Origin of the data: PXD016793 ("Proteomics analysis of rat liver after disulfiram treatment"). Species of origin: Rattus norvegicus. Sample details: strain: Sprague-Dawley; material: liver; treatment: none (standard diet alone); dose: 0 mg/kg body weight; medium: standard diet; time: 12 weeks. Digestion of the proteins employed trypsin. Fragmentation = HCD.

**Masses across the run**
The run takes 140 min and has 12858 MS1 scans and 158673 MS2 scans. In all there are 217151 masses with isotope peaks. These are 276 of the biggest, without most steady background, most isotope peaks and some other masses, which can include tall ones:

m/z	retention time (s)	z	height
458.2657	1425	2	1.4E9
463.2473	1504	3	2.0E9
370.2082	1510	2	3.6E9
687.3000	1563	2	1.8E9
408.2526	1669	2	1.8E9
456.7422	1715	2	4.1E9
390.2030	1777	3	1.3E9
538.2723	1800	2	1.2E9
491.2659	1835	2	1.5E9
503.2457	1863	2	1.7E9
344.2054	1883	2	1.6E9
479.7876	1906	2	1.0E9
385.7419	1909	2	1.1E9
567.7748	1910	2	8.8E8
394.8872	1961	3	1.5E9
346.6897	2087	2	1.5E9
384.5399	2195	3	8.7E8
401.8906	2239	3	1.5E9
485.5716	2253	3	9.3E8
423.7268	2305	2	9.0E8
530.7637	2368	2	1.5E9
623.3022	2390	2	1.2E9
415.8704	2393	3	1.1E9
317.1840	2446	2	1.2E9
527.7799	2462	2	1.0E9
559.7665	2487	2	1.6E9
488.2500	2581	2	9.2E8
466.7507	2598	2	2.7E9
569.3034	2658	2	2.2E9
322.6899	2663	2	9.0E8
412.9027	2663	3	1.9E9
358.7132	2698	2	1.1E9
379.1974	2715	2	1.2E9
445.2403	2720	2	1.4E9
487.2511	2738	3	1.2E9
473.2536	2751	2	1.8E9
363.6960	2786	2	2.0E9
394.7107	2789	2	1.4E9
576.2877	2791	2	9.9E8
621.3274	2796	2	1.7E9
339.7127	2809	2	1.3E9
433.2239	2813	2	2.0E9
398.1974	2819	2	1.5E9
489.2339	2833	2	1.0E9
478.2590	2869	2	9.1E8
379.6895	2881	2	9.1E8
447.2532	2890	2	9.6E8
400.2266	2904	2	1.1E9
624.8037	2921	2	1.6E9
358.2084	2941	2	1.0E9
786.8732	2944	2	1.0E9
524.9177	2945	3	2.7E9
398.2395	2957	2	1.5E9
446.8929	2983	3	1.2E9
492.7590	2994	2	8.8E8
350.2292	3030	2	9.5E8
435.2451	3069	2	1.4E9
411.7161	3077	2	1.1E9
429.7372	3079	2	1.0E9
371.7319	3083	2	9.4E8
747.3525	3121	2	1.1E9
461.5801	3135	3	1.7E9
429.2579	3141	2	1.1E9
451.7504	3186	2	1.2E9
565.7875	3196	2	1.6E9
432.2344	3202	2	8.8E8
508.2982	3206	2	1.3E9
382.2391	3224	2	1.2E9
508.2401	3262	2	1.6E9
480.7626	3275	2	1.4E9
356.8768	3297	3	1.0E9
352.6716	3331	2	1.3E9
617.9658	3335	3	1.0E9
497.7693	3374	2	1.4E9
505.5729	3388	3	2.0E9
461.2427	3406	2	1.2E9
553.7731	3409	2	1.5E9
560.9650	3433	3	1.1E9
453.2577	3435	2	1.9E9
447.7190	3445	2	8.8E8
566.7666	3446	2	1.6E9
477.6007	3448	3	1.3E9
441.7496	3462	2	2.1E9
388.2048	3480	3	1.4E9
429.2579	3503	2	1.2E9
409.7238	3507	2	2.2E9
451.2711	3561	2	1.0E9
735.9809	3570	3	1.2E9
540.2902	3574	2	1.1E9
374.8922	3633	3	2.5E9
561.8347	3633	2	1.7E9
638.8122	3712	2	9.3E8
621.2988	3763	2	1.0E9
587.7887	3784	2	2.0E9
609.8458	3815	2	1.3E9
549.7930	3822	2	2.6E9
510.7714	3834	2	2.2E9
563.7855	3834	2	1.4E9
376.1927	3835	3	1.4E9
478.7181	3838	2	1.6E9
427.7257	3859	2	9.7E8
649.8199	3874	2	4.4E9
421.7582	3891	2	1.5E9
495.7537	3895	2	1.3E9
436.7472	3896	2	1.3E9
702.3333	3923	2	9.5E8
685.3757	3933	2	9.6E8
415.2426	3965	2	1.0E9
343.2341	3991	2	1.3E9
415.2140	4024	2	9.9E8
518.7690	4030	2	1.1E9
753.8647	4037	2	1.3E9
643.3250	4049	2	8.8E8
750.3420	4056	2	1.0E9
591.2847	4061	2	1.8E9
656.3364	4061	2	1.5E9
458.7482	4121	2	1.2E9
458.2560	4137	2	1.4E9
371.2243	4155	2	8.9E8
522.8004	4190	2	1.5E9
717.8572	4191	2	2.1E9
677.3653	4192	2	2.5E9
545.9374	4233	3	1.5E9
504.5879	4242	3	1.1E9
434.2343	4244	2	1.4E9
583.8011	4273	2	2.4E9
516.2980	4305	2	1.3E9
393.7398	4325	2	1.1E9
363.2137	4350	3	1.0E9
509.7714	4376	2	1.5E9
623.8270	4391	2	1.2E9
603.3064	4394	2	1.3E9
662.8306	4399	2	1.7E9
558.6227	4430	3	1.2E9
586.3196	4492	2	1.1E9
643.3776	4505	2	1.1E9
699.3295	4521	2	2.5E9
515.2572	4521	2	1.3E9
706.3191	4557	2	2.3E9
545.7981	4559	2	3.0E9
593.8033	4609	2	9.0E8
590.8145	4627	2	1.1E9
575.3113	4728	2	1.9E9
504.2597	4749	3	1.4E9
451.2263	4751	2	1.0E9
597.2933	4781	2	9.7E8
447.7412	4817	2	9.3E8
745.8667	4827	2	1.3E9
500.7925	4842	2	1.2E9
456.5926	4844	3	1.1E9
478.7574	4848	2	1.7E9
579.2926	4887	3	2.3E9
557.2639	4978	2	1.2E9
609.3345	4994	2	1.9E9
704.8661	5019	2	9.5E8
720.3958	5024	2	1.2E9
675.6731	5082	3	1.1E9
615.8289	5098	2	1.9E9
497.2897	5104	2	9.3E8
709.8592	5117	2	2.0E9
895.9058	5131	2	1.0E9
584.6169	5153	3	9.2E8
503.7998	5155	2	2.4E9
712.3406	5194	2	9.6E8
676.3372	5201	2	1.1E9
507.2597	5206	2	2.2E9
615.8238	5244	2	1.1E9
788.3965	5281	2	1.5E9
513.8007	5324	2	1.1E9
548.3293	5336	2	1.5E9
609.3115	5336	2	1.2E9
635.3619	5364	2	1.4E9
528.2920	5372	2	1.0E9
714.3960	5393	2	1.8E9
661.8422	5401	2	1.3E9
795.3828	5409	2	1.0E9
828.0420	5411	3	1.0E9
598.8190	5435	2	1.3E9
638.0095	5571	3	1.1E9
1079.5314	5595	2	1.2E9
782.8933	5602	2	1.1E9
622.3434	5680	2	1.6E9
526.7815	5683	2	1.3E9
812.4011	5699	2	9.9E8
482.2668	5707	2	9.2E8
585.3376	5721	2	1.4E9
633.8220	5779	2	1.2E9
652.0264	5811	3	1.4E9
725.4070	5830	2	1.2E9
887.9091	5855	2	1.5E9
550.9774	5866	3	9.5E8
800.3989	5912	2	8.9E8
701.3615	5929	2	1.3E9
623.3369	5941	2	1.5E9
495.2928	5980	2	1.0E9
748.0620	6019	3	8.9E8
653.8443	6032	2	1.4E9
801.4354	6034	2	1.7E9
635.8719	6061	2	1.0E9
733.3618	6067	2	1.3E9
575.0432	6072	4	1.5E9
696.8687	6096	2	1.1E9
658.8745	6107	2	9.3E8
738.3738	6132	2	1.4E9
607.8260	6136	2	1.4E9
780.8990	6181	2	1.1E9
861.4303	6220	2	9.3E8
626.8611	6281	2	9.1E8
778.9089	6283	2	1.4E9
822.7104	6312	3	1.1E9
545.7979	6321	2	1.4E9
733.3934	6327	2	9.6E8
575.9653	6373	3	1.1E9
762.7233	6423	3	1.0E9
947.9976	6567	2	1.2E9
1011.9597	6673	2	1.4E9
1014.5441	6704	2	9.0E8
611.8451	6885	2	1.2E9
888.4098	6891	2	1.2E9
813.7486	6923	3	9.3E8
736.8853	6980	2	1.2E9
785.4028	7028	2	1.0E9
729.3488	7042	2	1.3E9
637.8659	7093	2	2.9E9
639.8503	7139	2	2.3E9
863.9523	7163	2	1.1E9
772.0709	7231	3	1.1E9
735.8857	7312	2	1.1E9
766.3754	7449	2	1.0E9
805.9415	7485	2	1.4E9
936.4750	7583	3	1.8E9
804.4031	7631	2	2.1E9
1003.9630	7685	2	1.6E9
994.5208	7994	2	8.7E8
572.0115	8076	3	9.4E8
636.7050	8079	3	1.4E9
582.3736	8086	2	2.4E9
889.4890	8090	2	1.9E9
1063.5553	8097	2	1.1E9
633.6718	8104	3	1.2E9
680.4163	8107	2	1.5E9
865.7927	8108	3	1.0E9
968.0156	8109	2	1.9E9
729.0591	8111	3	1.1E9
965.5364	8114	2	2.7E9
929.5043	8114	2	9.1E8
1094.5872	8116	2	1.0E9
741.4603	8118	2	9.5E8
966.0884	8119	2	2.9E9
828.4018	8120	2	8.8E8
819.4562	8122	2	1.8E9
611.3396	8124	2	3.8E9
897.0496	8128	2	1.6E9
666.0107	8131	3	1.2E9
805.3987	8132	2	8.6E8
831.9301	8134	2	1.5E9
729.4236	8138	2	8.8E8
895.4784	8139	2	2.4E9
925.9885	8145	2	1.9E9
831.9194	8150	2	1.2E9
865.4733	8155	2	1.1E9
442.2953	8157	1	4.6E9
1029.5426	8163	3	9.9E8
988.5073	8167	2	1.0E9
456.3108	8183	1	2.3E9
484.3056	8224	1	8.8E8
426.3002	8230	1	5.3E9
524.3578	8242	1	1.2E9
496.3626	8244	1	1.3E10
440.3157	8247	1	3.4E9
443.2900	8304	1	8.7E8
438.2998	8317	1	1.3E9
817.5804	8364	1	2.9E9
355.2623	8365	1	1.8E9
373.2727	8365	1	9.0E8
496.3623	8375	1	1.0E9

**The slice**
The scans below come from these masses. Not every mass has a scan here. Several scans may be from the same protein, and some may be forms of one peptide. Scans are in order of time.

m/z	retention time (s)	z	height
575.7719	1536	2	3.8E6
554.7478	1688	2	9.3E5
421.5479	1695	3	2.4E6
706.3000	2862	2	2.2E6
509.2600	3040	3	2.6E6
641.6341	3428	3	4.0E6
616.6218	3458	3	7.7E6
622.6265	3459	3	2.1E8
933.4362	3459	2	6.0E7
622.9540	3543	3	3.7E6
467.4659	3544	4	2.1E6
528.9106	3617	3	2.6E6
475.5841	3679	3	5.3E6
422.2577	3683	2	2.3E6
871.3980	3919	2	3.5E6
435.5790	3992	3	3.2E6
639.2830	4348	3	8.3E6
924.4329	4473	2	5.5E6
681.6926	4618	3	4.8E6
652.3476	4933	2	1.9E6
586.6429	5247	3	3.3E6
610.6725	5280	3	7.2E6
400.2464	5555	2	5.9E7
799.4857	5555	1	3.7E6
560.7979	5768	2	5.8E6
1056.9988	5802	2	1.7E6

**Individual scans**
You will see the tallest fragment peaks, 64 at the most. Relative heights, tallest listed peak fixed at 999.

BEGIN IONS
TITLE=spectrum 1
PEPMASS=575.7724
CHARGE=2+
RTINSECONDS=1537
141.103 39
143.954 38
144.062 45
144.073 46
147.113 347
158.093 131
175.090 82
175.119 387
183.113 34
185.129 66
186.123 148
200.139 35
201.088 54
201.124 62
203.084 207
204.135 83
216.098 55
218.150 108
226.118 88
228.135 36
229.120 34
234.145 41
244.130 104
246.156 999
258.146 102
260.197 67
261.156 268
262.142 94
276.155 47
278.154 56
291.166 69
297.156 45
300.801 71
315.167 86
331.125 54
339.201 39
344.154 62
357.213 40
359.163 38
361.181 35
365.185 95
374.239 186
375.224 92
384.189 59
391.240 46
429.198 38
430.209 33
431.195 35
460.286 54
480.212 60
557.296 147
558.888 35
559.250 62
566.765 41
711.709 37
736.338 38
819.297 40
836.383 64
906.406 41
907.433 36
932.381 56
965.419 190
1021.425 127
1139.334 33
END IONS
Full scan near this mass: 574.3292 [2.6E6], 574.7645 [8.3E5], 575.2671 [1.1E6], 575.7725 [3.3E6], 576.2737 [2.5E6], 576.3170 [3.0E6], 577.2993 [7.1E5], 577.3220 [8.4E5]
Sequence: GKEEQVDSMK
Estimated probability: 99%
What each peak is:
  147.113 y_1
  186.123 b_2
  278.154 y_2
  297.156 b_3-H2O
  315.167 b_3
  365.185 y_3
  480.212 y_4
  566.765 precursor-H2O²⁺
  836.383 y_7
  965.419 y_8

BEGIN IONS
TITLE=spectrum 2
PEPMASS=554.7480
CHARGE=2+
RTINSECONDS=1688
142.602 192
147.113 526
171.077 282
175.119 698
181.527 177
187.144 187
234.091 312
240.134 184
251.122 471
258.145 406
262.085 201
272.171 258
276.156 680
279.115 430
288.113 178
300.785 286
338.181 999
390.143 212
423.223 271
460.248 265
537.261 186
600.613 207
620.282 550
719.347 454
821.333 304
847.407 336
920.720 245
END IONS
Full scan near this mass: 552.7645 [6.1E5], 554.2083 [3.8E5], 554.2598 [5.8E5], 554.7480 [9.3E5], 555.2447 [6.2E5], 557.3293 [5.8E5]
Sequence: C(+57.02)TQVC(+57.02)STPR
Estimated probability: 99%
What each peak is:
  175.119 y_1
  234.091 a_2
  262.085 b_2
  272.171 y_2
  390.143 b_3
  460.248 y_4
  620.282 y_5
  719.347 y_6
  847.407 y_7

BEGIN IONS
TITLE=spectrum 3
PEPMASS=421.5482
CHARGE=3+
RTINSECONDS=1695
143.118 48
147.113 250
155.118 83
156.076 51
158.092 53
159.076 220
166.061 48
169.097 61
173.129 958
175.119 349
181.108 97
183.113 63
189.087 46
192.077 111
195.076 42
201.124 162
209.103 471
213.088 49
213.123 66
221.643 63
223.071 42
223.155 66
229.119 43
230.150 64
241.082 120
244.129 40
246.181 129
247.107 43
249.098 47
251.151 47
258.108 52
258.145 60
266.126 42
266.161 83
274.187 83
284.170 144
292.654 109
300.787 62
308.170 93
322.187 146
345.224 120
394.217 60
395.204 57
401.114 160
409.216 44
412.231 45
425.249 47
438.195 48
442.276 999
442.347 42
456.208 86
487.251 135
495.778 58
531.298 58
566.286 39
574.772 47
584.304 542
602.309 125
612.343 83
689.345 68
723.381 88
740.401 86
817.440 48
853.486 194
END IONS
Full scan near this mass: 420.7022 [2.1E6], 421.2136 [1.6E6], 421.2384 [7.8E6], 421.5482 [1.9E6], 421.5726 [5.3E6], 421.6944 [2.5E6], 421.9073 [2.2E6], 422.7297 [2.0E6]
Sequence: IDTDKENAEVK selected as M+1
Estimated probability: 80%
What each peak is:
  147.113 y_1
  201.124 a_2
  229.119 b_2
  246.181 y_2
  409.216 y_7²⁺
  574.772 y_10²⁺
  689.345 y_6
  817.440 y_7

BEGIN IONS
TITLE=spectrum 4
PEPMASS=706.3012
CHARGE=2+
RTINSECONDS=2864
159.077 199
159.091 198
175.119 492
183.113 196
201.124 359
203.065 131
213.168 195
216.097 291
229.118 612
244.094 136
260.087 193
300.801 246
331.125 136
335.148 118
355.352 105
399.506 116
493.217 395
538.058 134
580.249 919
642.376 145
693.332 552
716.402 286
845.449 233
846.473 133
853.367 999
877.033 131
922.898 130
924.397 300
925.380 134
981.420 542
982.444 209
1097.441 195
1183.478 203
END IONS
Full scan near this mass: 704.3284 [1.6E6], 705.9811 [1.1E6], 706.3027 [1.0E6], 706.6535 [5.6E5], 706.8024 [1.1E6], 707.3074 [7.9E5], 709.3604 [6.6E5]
Sequence: LDSDGAC(+57.02)LSGTC(+57.02)R
Estimated probability: 99%
What each peak is:
  159.077 internal GT
  175.119 y_1
  201.124 a_2
  203.065 internal DS
  229.118 b_2
  260.087 internal SDG
  331.125 internal SDGA
  335.148 y_2
  493.217 y_4
  580.249 y_5
  693.332 y_6
  853.367 y_7
  924.397 y_8
  981.420 y_9
  1183.478 y_11

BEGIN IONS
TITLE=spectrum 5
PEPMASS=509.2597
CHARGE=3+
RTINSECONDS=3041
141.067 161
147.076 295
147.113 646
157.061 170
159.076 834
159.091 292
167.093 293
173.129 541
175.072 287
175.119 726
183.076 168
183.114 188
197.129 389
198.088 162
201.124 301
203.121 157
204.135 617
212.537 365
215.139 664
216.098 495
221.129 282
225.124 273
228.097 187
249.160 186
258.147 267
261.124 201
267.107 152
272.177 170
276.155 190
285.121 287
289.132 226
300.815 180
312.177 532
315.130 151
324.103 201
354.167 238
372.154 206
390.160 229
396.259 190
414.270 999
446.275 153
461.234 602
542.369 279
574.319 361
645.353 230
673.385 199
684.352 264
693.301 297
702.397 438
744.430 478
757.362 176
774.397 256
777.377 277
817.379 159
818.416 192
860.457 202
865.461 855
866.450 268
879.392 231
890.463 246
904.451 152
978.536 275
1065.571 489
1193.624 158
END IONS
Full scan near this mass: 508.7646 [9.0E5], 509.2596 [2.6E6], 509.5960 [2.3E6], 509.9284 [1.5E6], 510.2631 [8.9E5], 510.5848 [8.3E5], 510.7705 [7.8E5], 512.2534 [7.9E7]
Sequence: ASSSQSLYC(+57.02)KPLGK
Estimated probability: 99%
What each peak is:
  141.067 b_2-H2O
  147.113 y_1
  159.076 b_2
  204.135 y_2
  228.097 b_3-H2O
  315.130 b_4-H2O
  390.160 internal SSSQ
  396.259 y_4-H2O
  414.270 y_4
  542.369 y_5
  684.352 y_12²⁺
  702.397 y_6
  865.461 y_7
  978.536 y_8
  1065.571 y_9
  1193.624 y_10

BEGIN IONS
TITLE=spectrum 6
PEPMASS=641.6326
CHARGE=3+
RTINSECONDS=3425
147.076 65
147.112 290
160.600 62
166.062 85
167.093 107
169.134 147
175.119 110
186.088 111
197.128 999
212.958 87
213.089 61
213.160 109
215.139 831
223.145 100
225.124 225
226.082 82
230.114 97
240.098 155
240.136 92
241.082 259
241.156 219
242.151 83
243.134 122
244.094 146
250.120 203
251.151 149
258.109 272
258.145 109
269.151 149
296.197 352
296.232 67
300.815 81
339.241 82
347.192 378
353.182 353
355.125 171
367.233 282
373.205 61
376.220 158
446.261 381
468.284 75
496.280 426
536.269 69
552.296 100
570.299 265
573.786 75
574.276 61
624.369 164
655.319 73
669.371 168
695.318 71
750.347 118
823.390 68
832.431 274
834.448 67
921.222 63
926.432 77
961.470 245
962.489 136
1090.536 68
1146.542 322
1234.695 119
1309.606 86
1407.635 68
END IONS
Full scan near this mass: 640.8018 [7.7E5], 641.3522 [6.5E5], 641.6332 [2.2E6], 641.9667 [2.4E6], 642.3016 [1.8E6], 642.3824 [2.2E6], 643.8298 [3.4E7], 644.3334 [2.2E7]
Sequence: EIQENYGQEYVH(+57.02)TQK
Estimated probability: 90%
What each peak is:
  147.112 y_1
  215.139 a_2
  225.124 b_2-H2O
  243.134 b_2
  258.145 y_2-NH3
  353.182 b_3-H2O
  376.220 y_3
  536.269 y_8-H2O²⁺
  552.296 y_4-H2O
  570.299 y_4
  573.786 y_9²⁺
  655.319 y_10²⁺
  669.371 y_5
  832.431 y_6
  961.470 y_7
  1146.542 y_9
  1309.606 y_10

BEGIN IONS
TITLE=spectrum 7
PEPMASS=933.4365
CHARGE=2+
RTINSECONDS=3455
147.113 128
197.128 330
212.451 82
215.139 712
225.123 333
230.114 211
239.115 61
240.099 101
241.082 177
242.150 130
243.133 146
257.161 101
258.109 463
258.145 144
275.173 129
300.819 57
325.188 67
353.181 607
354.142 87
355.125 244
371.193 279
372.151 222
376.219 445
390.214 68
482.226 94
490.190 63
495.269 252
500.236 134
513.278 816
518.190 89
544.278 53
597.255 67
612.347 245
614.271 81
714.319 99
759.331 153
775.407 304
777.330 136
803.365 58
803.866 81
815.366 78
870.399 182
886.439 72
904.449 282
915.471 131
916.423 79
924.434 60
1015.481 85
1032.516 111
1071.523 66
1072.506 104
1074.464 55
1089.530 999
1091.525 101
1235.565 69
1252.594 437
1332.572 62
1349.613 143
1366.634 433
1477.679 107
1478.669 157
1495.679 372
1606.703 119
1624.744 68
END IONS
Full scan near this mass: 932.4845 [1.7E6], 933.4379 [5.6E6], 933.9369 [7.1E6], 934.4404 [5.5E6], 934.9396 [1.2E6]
Relative to scan 6, the neutral mass is about 57.02 Da lighter. The peaks in common include that scan's b_2, y_1 and y_3. Shifted by that mass: scan 6's y_4 to 513.278, y_5 to 612.347, y_6 to 775.407, y_7 to 904.449, y_9 to 1089.530.
Sequence: EIQENYGQEYVHTQK
Estimated probability: 99%
What each peak is:
  147.113 y_1
  215.139 a_2
  225.123 b_2-H2O
  230.114 internal TQ
  239.115 internal HT
  240.099 internal QE-H2O
  242.150 internal IQ
  243.133 b_2
  257.161 y_2-H2O
  258.109 internal QE
  258.145 y_2-NH3
  275.173 y_2
  353.181 b_3-H2O
  354.142 internal QEN-H2O
  371.193 b_3
  372.151 internal QEN
  376.219 y_3
  482.226 b_4-H2O
  495.269 y_4-H2O
  500.236 b_4
  513.278 y_4
  597.255 b_5-NH3
  612.347 y_5
  614.271 b_5
  759.331 b_6-H2O
  775.407 y_6
  777.330 b_6
  803.365 y_13-H2O²⁺
  803.866 y_13-NH3²⁺
  886.439 y_7-H2O
  904.449 y_7
  924.434 precursor-H2O²⁺
  1015.481 y_8-NH3
  1032.516 y_8
  1071.523 y_9-H2O
  1072.506 y_9-NH3
  1089.530 y_9
  1235.565 y_10-NH3
  1252.594 y_10
  1349.613 y_11-NH3
  1366.634 y_11
  1477.679 y_12-H2O
  1478.669 y_12-NH3
  1495.679 y_12
  1606.703 y_13-NH3

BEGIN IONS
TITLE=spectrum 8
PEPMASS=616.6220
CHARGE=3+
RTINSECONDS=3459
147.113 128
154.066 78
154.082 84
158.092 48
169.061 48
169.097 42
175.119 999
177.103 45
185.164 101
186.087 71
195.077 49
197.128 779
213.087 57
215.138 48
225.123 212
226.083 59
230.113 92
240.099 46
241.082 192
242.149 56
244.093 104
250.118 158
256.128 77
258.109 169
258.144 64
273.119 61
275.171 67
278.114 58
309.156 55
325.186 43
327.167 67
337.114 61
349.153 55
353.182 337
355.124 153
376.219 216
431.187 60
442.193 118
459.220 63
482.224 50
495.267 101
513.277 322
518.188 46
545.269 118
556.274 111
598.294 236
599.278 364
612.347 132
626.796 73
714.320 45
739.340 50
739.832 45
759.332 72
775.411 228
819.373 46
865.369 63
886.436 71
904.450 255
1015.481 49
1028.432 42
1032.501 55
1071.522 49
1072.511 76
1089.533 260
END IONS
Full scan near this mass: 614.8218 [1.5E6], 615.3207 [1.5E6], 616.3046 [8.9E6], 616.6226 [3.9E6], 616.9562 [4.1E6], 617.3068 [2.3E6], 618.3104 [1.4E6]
Relative to scan 7, the neutral mass is about 18.01 Da lighter. Shared peaks include that scan's y_2, y_3, y_4, y_5, y_6, y_7, y_8 and y_9. Moved by the same mass: that scan's b_2 to 225.123, b_3 to 353.182, b_4 to 482.224, b_6 to 759.332.
Sequence: (-18.01)-EIQENYGQEYVHTQK
Estimated probability: 65%
What each peak is:
  147.113 y_1
  158.092 internal GQ-CO
  186.087 internal GQ
  197.128 a_2
  225.123 b_2
  226.083 internal EN-H2O
  230.113 internal TQ
  240.099 internal QE-H2O
  242.149 internal IQ
  244.093 internal EN
  250.118 internal NY-CO
  258.109 internal QE
  258.144 y_2-NH3
  275.171 y_2
  278.114 internal NY
  325.186 a_3
  349.153 internal YGQ
  353.182 b_3
  376.219 y_3
  482.224 b_4
  495.267 y_4-H2O
  513.277 y_4
  545.269 y_9²⁺
  612.347 y_5
  626.796 y_10²⁺
  739.340 y_12-H2O²⁺
  739.832 y_12-NH3²⁺
  759.332 b_6
  775.411 y_6
  886.436 y_7-H2O
  904.450 y_7
  1015.481 y_8-NH3
  1032.501 y_8
  1071.522 y_9-H2O
  1072.511 y_9-NH3
  1089.533 y_9

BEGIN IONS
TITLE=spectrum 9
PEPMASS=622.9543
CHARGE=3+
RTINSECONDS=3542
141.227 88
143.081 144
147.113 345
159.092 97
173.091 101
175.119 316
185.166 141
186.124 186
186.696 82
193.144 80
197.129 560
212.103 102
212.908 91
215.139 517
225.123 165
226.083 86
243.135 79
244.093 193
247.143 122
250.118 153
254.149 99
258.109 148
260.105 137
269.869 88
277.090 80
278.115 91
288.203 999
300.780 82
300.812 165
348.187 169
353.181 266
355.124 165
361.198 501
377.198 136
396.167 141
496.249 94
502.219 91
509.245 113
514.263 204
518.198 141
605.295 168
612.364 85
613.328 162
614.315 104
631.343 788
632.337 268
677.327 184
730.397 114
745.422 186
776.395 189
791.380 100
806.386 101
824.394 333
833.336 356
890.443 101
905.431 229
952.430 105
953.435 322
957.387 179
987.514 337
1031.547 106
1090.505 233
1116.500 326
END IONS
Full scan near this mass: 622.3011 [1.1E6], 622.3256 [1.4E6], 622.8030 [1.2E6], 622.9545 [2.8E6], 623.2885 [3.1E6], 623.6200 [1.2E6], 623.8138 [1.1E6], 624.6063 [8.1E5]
Against scan 7, this peptide measures about 0.98 Da heavier. Shared peaks include scan 7's b_2 and y_1. Shifted by that mass: that scan's y_3 to 377.198, y_4 to 514.263, y_5 to 613.328, y_6 to 776.395, y_7 to 905.431.
Sequence: EIQENYGQEYVHTQ(+0.98)K
Estimated probability: 95%
What each peak is:
  147.113 y_1
  215.139 a_2
  225.123 b_2-H2O
  243.135 b_2
  353.181 b_3-H2O
  377.198 y_3
  496.249 y_4-H2O
  514.263 y_4
  613.328 y_5
  776.395 y_6
  905.431 y_7
  1090.505 y_9

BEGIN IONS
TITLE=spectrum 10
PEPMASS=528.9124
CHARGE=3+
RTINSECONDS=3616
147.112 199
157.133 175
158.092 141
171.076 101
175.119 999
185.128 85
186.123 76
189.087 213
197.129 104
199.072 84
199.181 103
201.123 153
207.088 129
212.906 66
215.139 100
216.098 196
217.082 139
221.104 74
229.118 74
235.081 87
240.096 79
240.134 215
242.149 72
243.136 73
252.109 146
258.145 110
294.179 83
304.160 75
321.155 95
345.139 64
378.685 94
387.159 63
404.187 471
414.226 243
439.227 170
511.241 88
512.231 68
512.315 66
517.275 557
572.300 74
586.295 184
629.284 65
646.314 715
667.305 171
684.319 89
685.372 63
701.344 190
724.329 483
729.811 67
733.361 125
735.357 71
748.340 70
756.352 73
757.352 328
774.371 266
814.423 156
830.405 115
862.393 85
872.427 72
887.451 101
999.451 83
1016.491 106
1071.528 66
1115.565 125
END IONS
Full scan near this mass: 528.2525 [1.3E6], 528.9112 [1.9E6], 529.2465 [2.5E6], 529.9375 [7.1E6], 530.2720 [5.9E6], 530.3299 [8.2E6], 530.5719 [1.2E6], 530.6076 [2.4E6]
Sequence: HNGREEEFFTYR
Estimated probability: 99%
What each peak is:
  158.092 y_1-NH3
  175.119 y_1
  235.081 b_2-NH3
  252.109 b_2
  321.155 y_2-NH3
  439.227 y_3
  586.295 y_4
  667.305 y_10²⁺
  724.329 y_11²⁺
  733.361 y_5
  862.393 y_6

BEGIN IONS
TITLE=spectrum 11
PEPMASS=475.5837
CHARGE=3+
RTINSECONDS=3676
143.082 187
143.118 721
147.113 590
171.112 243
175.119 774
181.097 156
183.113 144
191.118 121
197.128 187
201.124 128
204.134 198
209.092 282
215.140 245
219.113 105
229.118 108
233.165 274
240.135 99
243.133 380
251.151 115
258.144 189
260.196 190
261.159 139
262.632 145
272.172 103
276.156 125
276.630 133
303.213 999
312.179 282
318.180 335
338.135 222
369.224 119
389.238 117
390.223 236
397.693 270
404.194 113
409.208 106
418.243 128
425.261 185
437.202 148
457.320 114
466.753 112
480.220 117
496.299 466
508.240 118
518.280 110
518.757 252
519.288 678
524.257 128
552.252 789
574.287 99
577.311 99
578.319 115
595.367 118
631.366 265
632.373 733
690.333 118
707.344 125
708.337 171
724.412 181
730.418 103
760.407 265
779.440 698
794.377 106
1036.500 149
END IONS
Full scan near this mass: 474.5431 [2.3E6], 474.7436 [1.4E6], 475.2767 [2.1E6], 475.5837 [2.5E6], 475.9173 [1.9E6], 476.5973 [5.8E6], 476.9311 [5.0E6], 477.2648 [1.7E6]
Sequence: EREHLEIELEK
Estimated probability: 95%
What each peak is:
  147.113 y_1
  258.144 y_2-H2O
  276.156 y_2
  276.630 b_4²⁺
  389.238 y_3
  397.693 b_6²⁺
  518.280 y_4
  518.757 b_8²⁺
  524.257 a_4
  552.252 b_4
  631.366 y_5
  760.407 y_6
  794.377 b_6
  1036.500 b_8

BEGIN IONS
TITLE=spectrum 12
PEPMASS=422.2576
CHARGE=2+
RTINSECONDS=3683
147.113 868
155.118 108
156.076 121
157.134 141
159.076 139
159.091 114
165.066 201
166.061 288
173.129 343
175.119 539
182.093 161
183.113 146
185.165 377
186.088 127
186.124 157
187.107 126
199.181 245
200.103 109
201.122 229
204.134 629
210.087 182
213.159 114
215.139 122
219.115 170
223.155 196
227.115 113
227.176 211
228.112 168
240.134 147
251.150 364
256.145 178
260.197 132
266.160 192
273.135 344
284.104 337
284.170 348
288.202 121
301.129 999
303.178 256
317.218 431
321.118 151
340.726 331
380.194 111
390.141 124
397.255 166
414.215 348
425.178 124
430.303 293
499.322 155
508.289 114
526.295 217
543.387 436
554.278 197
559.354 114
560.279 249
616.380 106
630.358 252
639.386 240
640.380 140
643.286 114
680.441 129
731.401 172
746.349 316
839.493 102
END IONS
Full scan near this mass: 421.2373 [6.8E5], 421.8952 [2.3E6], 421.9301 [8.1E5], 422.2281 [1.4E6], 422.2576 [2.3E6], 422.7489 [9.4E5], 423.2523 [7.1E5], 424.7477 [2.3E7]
Sequence: YHILLGK
Estimated probability: 99%
What each peak is:
  147.113 y_1
  186.124 y_2-H2O
  187.107 y_2-NH3
  204.134 y_2
  273.135 a_2
  301.129 b_2
  317.218 y_3
  340.726 y_6²⁺
  414.215 b_3
  430.303 y_4
  543.387 y_5
  640.380 b_5
  680.441 y_6

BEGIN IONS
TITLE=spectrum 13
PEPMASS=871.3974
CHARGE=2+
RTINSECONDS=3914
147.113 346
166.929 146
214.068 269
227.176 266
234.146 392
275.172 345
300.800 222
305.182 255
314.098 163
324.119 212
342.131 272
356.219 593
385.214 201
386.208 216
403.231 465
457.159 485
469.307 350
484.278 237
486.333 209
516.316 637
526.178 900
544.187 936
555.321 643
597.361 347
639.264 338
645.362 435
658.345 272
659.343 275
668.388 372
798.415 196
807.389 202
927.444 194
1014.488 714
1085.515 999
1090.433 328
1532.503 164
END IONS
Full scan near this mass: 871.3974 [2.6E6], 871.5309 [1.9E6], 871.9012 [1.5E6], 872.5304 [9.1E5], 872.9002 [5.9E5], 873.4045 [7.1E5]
Sequence: (-17.03)-QTEDSLASEQDHLASK
Estimated probability: 99%
What each peak is:
  147.113 y_1
  234.146 y_2
  305.182 y_3
  324.119 b_3-H2O
  342.131 b_3
  457.159 b_4
  526.178 b_5-H2O
  544.187 b_5
  555.321 y_5
  639.264 b_6-H2O
  798.415 y_7
  927.444 y_8
  1014.488 y_9
  1085.515 y_10

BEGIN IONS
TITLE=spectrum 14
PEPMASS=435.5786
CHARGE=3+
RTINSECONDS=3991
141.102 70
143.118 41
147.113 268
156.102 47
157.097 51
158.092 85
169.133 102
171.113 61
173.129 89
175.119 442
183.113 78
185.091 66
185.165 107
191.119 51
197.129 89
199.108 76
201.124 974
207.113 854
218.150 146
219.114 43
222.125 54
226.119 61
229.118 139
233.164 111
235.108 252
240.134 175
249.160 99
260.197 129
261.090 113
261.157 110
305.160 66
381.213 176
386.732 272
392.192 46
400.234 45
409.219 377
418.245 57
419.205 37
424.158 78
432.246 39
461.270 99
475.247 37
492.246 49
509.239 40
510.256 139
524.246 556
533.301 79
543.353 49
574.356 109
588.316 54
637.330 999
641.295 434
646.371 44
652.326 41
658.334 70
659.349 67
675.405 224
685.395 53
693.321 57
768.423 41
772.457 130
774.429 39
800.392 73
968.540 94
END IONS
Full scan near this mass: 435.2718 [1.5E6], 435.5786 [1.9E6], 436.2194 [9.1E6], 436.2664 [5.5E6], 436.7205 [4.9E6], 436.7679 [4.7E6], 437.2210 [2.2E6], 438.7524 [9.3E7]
Sequence: (-17.03)-QKPSLEEHIIK
Estimated probability: 90%
What each peak is:
  147.113 y_1
  222.125 b_2-H2O
  240.134 b_2
  260.197 y_2
  533.301 y_9²⁺
  768.423 y_6
  968.540 y_8
Likely interfering peptide: VPTISINK [z=2] - b_2 197.129, y_2 261.157, y_4 461.270, y_5 574.356, y_6 675.405, y_7 772.457

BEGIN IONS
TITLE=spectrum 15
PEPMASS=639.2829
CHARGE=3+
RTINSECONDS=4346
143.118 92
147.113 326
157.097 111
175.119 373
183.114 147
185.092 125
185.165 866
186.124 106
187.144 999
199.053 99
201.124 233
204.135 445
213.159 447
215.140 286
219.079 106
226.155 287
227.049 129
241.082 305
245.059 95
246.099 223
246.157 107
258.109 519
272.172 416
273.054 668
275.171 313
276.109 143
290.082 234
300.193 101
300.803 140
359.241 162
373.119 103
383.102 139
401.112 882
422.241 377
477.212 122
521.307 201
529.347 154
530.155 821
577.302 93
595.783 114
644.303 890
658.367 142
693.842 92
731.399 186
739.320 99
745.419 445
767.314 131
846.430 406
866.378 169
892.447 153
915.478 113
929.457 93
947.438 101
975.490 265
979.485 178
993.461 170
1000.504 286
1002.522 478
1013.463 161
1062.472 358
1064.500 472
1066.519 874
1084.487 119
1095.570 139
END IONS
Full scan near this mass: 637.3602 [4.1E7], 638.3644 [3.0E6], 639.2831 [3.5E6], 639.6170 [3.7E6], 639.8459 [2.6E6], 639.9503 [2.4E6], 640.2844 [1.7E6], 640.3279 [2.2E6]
Sequence: C(+39.99)EQEVPKDC(+57.02)EHVFAGK
Estimated probability: 75%
What each peak is:
  147.113 y_1
  186.124 y_2-H2O
  204.135 y_2
  245.059 a_2
  273.054 b_2
  275.171 y_3
  373.119 a_3
  383.102 b_3-H2O
  401.112 b_3
  422.241 y_4
  521.307 y_5
  530.155 b_4
  595.783 y_10²⁺
  644.303 y_11²⁺
  658.367 y_6
  693.842 y_12²⁺
  767.314 internal PKDC(+57.02)EH
  947.438 y_8
  1062.472 y_9

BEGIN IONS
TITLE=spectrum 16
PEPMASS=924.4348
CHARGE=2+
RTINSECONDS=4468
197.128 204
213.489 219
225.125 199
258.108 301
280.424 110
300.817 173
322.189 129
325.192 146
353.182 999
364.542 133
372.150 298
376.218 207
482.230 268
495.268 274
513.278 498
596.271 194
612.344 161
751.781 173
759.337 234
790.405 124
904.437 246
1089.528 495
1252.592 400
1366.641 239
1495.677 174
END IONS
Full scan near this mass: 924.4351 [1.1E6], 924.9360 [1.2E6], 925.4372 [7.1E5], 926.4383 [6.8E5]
Compared with scan 7, this peptide measures about 18.00 Da lighter. The peaks in common include that scan's y_3, y_4, y_5, y_7, y_9, y_10, y_11 and y_12. Shifted by that mass: scan 7's b_2 to 225.125, b_3 to 353.182, b_4 to 482.230, b_5 to 596.271, b_6 to 759.337.
Sequence: (-18.01)-EIQENYGQEYVHTQK
Estimated probability: 75%
What each peak is:
  197.128 a_2
  225.125 b_2
  258.108 internal QE
  325.192 a_3
  353.182 b_3
  372.150 internal QEN
  376.218 y_3
  482.230 b_4
  495.268 y_4-H2O
  513.278 y_4
  596.271 b_5
  612.344 y_5
  759.337 b_6
  904.437 y_7
  1089.528 y_9
  1252.592 y_10
  1366.641 y_11
  1495.677 y_12

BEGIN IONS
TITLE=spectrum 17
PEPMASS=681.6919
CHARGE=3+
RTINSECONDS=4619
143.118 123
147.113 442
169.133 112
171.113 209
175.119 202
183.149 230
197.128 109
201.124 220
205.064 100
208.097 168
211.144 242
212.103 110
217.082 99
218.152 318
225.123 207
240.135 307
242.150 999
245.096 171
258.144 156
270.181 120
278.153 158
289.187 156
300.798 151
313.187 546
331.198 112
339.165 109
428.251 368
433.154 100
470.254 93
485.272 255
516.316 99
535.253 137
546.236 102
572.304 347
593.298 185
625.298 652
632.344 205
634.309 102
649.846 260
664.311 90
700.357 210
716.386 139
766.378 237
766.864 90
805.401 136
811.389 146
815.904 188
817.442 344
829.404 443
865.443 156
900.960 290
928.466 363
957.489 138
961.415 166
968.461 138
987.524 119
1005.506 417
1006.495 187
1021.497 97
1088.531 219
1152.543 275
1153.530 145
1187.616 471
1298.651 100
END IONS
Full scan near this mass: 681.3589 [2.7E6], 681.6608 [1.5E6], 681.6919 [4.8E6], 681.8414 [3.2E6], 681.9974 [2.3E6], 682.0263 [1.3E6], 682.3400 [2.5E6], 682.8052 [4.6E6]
Sequence: LQAVVSEQPNKDVVEQMK selected as M+1
Estimated probability: 90%
What each peak is:
  147.113 y_1
  225.123 b_2-NH3
  242.150 b_2
  270.181 internal AVV
  278.153 y_2
  313.187 b_3
  535.253 y_4
  766.378 y_13²⁺
  815.904 y_14²⁺
  865.443 y_15²⁺
  900.960 y_16²⁺
  1187.616 y_10
  1298.651 y_11-NH3

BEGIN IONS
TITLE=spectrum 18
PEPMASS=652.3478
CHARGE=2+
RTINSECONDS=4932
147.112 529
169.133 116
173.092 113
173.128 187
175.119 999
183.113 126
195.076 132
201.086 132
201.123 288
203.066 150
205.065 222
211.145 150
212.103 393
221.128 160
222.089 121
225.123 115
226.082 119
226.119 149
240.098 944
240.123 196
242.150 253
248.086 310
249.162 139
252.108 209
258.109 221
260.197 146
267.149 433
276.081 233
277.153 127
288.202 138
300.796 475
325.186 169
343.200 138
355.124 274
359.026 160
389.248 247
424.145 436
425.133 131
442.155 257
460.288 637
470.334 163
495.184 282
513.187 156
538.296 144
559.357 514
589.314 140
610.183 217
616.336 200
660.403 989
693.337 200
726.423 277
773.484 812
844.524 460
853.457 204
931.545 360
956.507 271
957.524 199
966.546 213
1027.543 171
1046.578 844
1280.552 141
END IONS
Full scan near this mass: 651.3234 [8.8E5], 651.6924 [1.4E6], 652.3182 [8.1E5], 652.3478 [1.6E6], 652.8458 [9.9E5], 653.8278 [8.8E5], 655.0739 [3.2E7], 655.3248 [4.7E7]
Sequence: EQDSALTVATLR
Estimated probability: 99%
What each peak is:
  173.092 internal AT
  173.128 internal TV-CO
  175.119 y_1
  183.113 internal TV-H2O
  201.123 internal TV
  203.066 internal DS
  240.098 b_2-H2O
  258.109 b_2
  288.202 y_2
  355.124 b_3-H2O
  389.248 y_3
  442.155 b_4-H2O
  460.288 y_4
  513.187 b_5-H2O
  559.357 y_5
  660.403 y_6
  773.484 y_7
  844.524 y_8
  931.545 y_9
  1046.578 y_10

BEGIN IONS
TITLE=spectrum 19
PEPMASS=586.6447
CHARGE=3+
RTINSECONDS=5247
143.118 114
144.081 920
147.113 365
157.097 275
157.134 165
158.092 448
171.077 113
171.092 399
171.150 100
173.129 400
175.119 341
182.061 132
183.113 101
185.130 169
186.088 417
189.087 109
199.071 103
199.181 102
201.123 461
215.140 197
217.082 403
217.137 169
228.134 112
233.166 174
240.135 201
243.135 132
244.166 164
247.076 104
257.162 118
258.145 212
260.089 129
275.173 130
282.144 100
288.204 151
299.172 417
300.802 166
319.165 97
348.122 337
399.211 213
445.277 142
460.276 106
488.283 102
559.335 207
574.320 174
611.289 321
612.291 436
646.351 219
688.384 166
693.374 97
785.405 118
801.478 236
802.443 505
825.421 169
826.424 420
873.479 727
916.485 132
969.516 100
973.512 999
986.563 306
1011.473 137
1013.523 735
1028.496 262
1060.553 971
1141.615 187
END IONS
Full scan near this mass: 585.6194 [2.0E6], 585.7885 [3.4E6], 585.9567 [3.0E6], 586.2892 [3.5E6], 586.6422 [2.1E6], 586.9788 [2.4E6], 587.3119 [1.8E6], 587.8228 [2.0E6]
Sequence: GVTDMIKPDQVEGIQK
Estimated probability: 99%
What each peak is:
  147.113 y_1
  157.097 b_2
  240.135 b_3-H2O
  257.162 y_2-H2O
  258.145 b_3
  275.173 y_2
  445.277 y_4
  574.320 y_5
  693.374 y_12²⁺
  825.421 b_8-NH3
  916.485 y_8
  1013.523 y_9
  1141.615 y_10

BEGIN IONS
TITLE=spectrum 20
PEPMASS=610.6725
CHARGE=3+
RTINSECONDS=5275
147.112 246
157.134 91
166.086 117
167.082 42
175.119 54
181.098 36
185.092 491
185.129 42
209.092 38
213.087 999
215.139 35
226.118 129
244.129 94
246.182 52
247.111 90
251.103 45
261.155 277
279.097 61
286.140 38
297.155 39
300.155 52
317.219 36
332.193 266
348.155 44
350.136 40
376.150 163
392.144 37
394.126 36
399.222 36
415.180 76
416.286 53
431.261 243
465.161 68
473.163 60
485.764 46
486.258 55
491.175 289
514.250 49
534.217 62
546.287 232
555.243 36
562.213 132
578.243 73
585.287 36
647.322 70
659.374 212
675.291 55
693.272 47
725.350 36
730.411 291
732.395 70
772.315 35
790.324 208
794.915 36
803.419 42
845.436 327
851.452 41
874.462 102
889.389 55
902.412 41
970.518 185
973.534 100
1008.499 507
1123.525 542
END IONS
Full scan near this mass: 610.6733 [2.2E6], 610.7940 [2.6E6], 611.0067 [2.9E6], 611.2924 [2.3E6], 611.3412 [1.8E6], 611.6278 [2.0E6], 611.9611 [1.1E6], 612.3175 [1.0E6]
Sequence: KLEDFVKPENVDVAVK
Estimated probability: 90%
What each peak is:
  147.112 y_1
  246.182 y_2
  317.219 y_3
  416.286 y_4
  485.764 y_9²⁺
  486.258 b_4
  732.395 b_6
  794.915 y_14²⁺
  851.452 y_15²⁺
  970.518 y_9

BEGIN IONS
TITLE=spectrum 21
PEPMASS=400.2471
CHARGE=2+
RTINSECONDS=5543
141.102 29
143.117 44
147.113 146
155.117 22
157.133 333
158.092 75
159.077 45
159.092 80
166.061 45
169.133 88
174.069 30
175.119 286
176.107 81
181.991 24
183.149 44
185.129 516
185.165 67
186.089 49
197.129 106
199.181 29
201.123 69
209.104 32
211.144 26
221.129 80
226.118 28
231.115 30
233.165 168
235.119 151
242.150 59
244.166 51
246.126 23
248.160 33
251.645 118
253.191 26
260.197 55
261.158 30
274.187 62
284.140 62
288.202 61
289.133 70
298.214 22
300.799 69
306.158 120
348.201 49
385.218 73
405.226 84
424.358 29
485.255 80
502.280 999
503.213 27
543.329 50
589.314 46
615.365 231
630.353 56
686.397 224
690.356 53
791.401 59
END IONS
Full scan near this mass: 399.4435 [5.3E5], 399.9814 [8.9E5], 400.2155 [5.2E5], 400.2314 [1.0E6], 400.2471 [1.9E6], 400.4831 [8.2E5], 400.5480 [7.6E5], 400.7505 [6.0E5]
Sequence: LALPVMR
Estimated probability: 99%
What each peak is:
  157.133 a_2
  158.092 y_1-NH3
  169.133 internal PV-CO
  175.119 y_1
  183.149 internal LP-CO
  185.129 b_2
  197.129 internal PV
  211.144 internal LP
  231.115 internal VM
  251.645 y_4²⁺
  289.133 y_2-NH3
  298.214 b_3
  306.158 y_2
  405.226 y_3
  485.255 y_4-NH3
  502.280 y_4
  615.365 y_5
  686.397 y_6

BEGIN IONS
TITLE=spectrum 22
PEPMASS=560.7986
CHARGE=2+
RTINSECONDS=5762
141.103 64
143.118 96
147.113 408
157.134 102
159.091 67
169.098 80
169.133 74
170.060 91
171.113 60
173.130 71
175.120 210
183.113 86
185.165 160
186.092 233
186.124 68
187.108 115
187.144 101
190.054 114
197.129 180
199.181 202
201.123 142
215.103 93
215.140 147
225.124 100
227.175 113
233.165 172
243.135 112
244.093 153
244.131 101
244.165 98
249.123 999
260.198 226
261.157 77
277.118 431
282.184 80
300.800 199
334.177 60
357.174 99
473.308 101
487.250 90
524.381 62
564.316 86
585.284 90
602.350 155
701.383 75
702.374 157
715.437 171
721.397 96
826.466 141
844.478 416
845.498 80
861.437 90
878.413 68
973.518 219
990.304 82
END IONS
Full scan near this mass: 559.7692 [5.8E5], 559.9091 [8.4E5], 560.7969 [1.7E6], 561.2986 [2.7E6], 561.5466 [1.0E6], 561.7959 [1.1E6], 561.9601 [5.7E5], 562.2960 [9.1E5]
Sequence: FEELENVLK
Estimated probability: 99%
What each peak is:
  147.113 y_1
  249.123 a_2
  260.198 y_2
  277.118 b_2
  357.174 internal LEN
  473.308 y_4
  602.350 y_5
  715.437 y_6
  826.466 y_7-H2O
  844.478 y_7
  973.518 y_8

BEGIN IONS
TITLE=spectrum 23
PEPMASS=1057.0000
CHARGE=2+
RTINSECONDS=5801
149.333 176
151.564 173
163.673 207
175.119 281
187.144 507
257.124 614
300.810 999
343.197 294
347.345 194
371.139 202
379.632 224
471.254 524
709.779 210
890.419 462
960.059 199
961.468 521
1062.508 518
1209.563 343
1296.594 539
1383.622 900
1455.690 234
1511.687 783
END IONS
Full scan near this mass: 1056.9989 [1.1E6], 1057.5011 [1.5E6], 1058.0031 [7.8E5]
Sequence: TIQQMQSSFTASEQELER
Estimated probability: 99%
What each peak is:
  175.119 y_1
  187.144 a_2
  257.124 internal QQ
  343.197 b_3
  471.254 b_4
  890.419 y_7
  961.468 y_8
  1062.508 y_9
  1209.563 y_10
  1296.594 y_11
  1383.622 y_12
  1511.687 y_13

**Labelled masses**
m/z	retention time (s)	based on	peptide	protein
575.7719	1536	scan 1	GKEEQVDSMK	Ktn1
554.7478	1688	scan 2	C(+57.02)TQVC(+57.02)STPR	Ktn1
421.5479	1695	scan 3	IDTDKENAEVK selected as M+1 (uncertain)	Ktn1, if the peptide is right
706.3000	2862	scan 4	LDSDGAC(+57.02)LSGTC(+57.02)R	Stab2
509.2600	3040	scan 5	ASSSQSLYC(+57.02)KPLGK	C4bpa
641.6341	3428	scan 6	EIQENYGQEYVH(+57.02)TQK	Hsd17b2
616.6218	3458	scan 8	(-18.01)-EIQENYGQEYVHTQK (uncertain)	Hsd17b2, if the peptide is right
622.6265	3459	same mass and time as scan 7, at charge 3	EIQENYGQEYVHTQK	Hsd17b2
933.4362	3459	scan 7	EIQENYGQEYVHTQK	Hsd17b2
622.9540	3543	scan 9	EIQENYGQEYVHTQ(+0.98)K	Hsd17b2
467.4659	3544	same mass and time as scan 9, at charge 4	EIQENYGQEYVHTQ(+0.98)K	Hsd17b2
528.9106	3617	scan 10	HNGREEEFFTYR	C4bpa
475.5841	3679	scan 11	EREHLEIELEK	Ktn1
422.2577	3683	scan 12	YHILLGK	Stab2
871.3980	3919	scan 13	(-17.03)-QTEDSLASEQDHLASK	Ktn1
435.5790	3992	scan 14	(-17.03)-QKPSLEEHIIK	Ktn1
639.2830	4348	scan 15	C(+39.99)EQEVPKDC(+57.02)EHVFAGK (uncertain)	C4bpa, if the peptide is right
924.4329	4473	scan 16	(-18.01)-EIQENYGQEYVHTQK (uncertain)	Hsd17b2, if the peptide is right
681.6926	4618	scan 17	LQAVVSEQPNKDVVEQMK selected as M+1	Ktn1
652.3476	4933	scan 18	EQDSALTVATLR	Otud6b
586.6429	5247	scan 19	GVTDMIKPDQVEGIQK	Ktn1
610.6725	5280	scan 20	KLEDFVKPENVDVAVK	Fdft1
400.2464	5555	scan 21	LALPVMR	Hsd17b2
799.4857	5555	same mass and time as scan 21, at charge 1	LALPVMR	Hsd17b2
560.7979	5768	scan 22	FEELENVLK	Ktn1
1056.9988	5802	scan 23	TIQQMQSSFTASEQELER	Ktn1

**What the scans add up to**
- Scans 1, 2, 11, 13, 14, 17, 19, 22 and 23: 9 peptides of Kinectin 1 (Ktn1, A0A8I6A4W2). These scans cover residues 121-131, 252-267, 620-635, 719-736, 873-882, 894-911, 1148-1165 and 1179-1189 of its 1325 residues. Scan 3 may belong here too.
- Scans 4 and 12: 2 peptides of Stabilin 2 (Stab2, F1LZZ6). These scans cover residues 806-818 and 1066-1072 of its 2561 residues.
- Scans 5 and 10: 2 peptides of C4b-binding protein alpha chain (C4bpa, Q63514). These scans cover residues 52-65 and 150-161 of its 558 residues. Scan 15 may belong here too.
- Scans 6, 7, 9 and 21: 2 peptides of Estradiol 17-beta-dehydrogenase 2 (Hsd17b2, Q62730). These scans cover residues 291-312 of its 381 residues. Scans 8 and 16 may belong here too.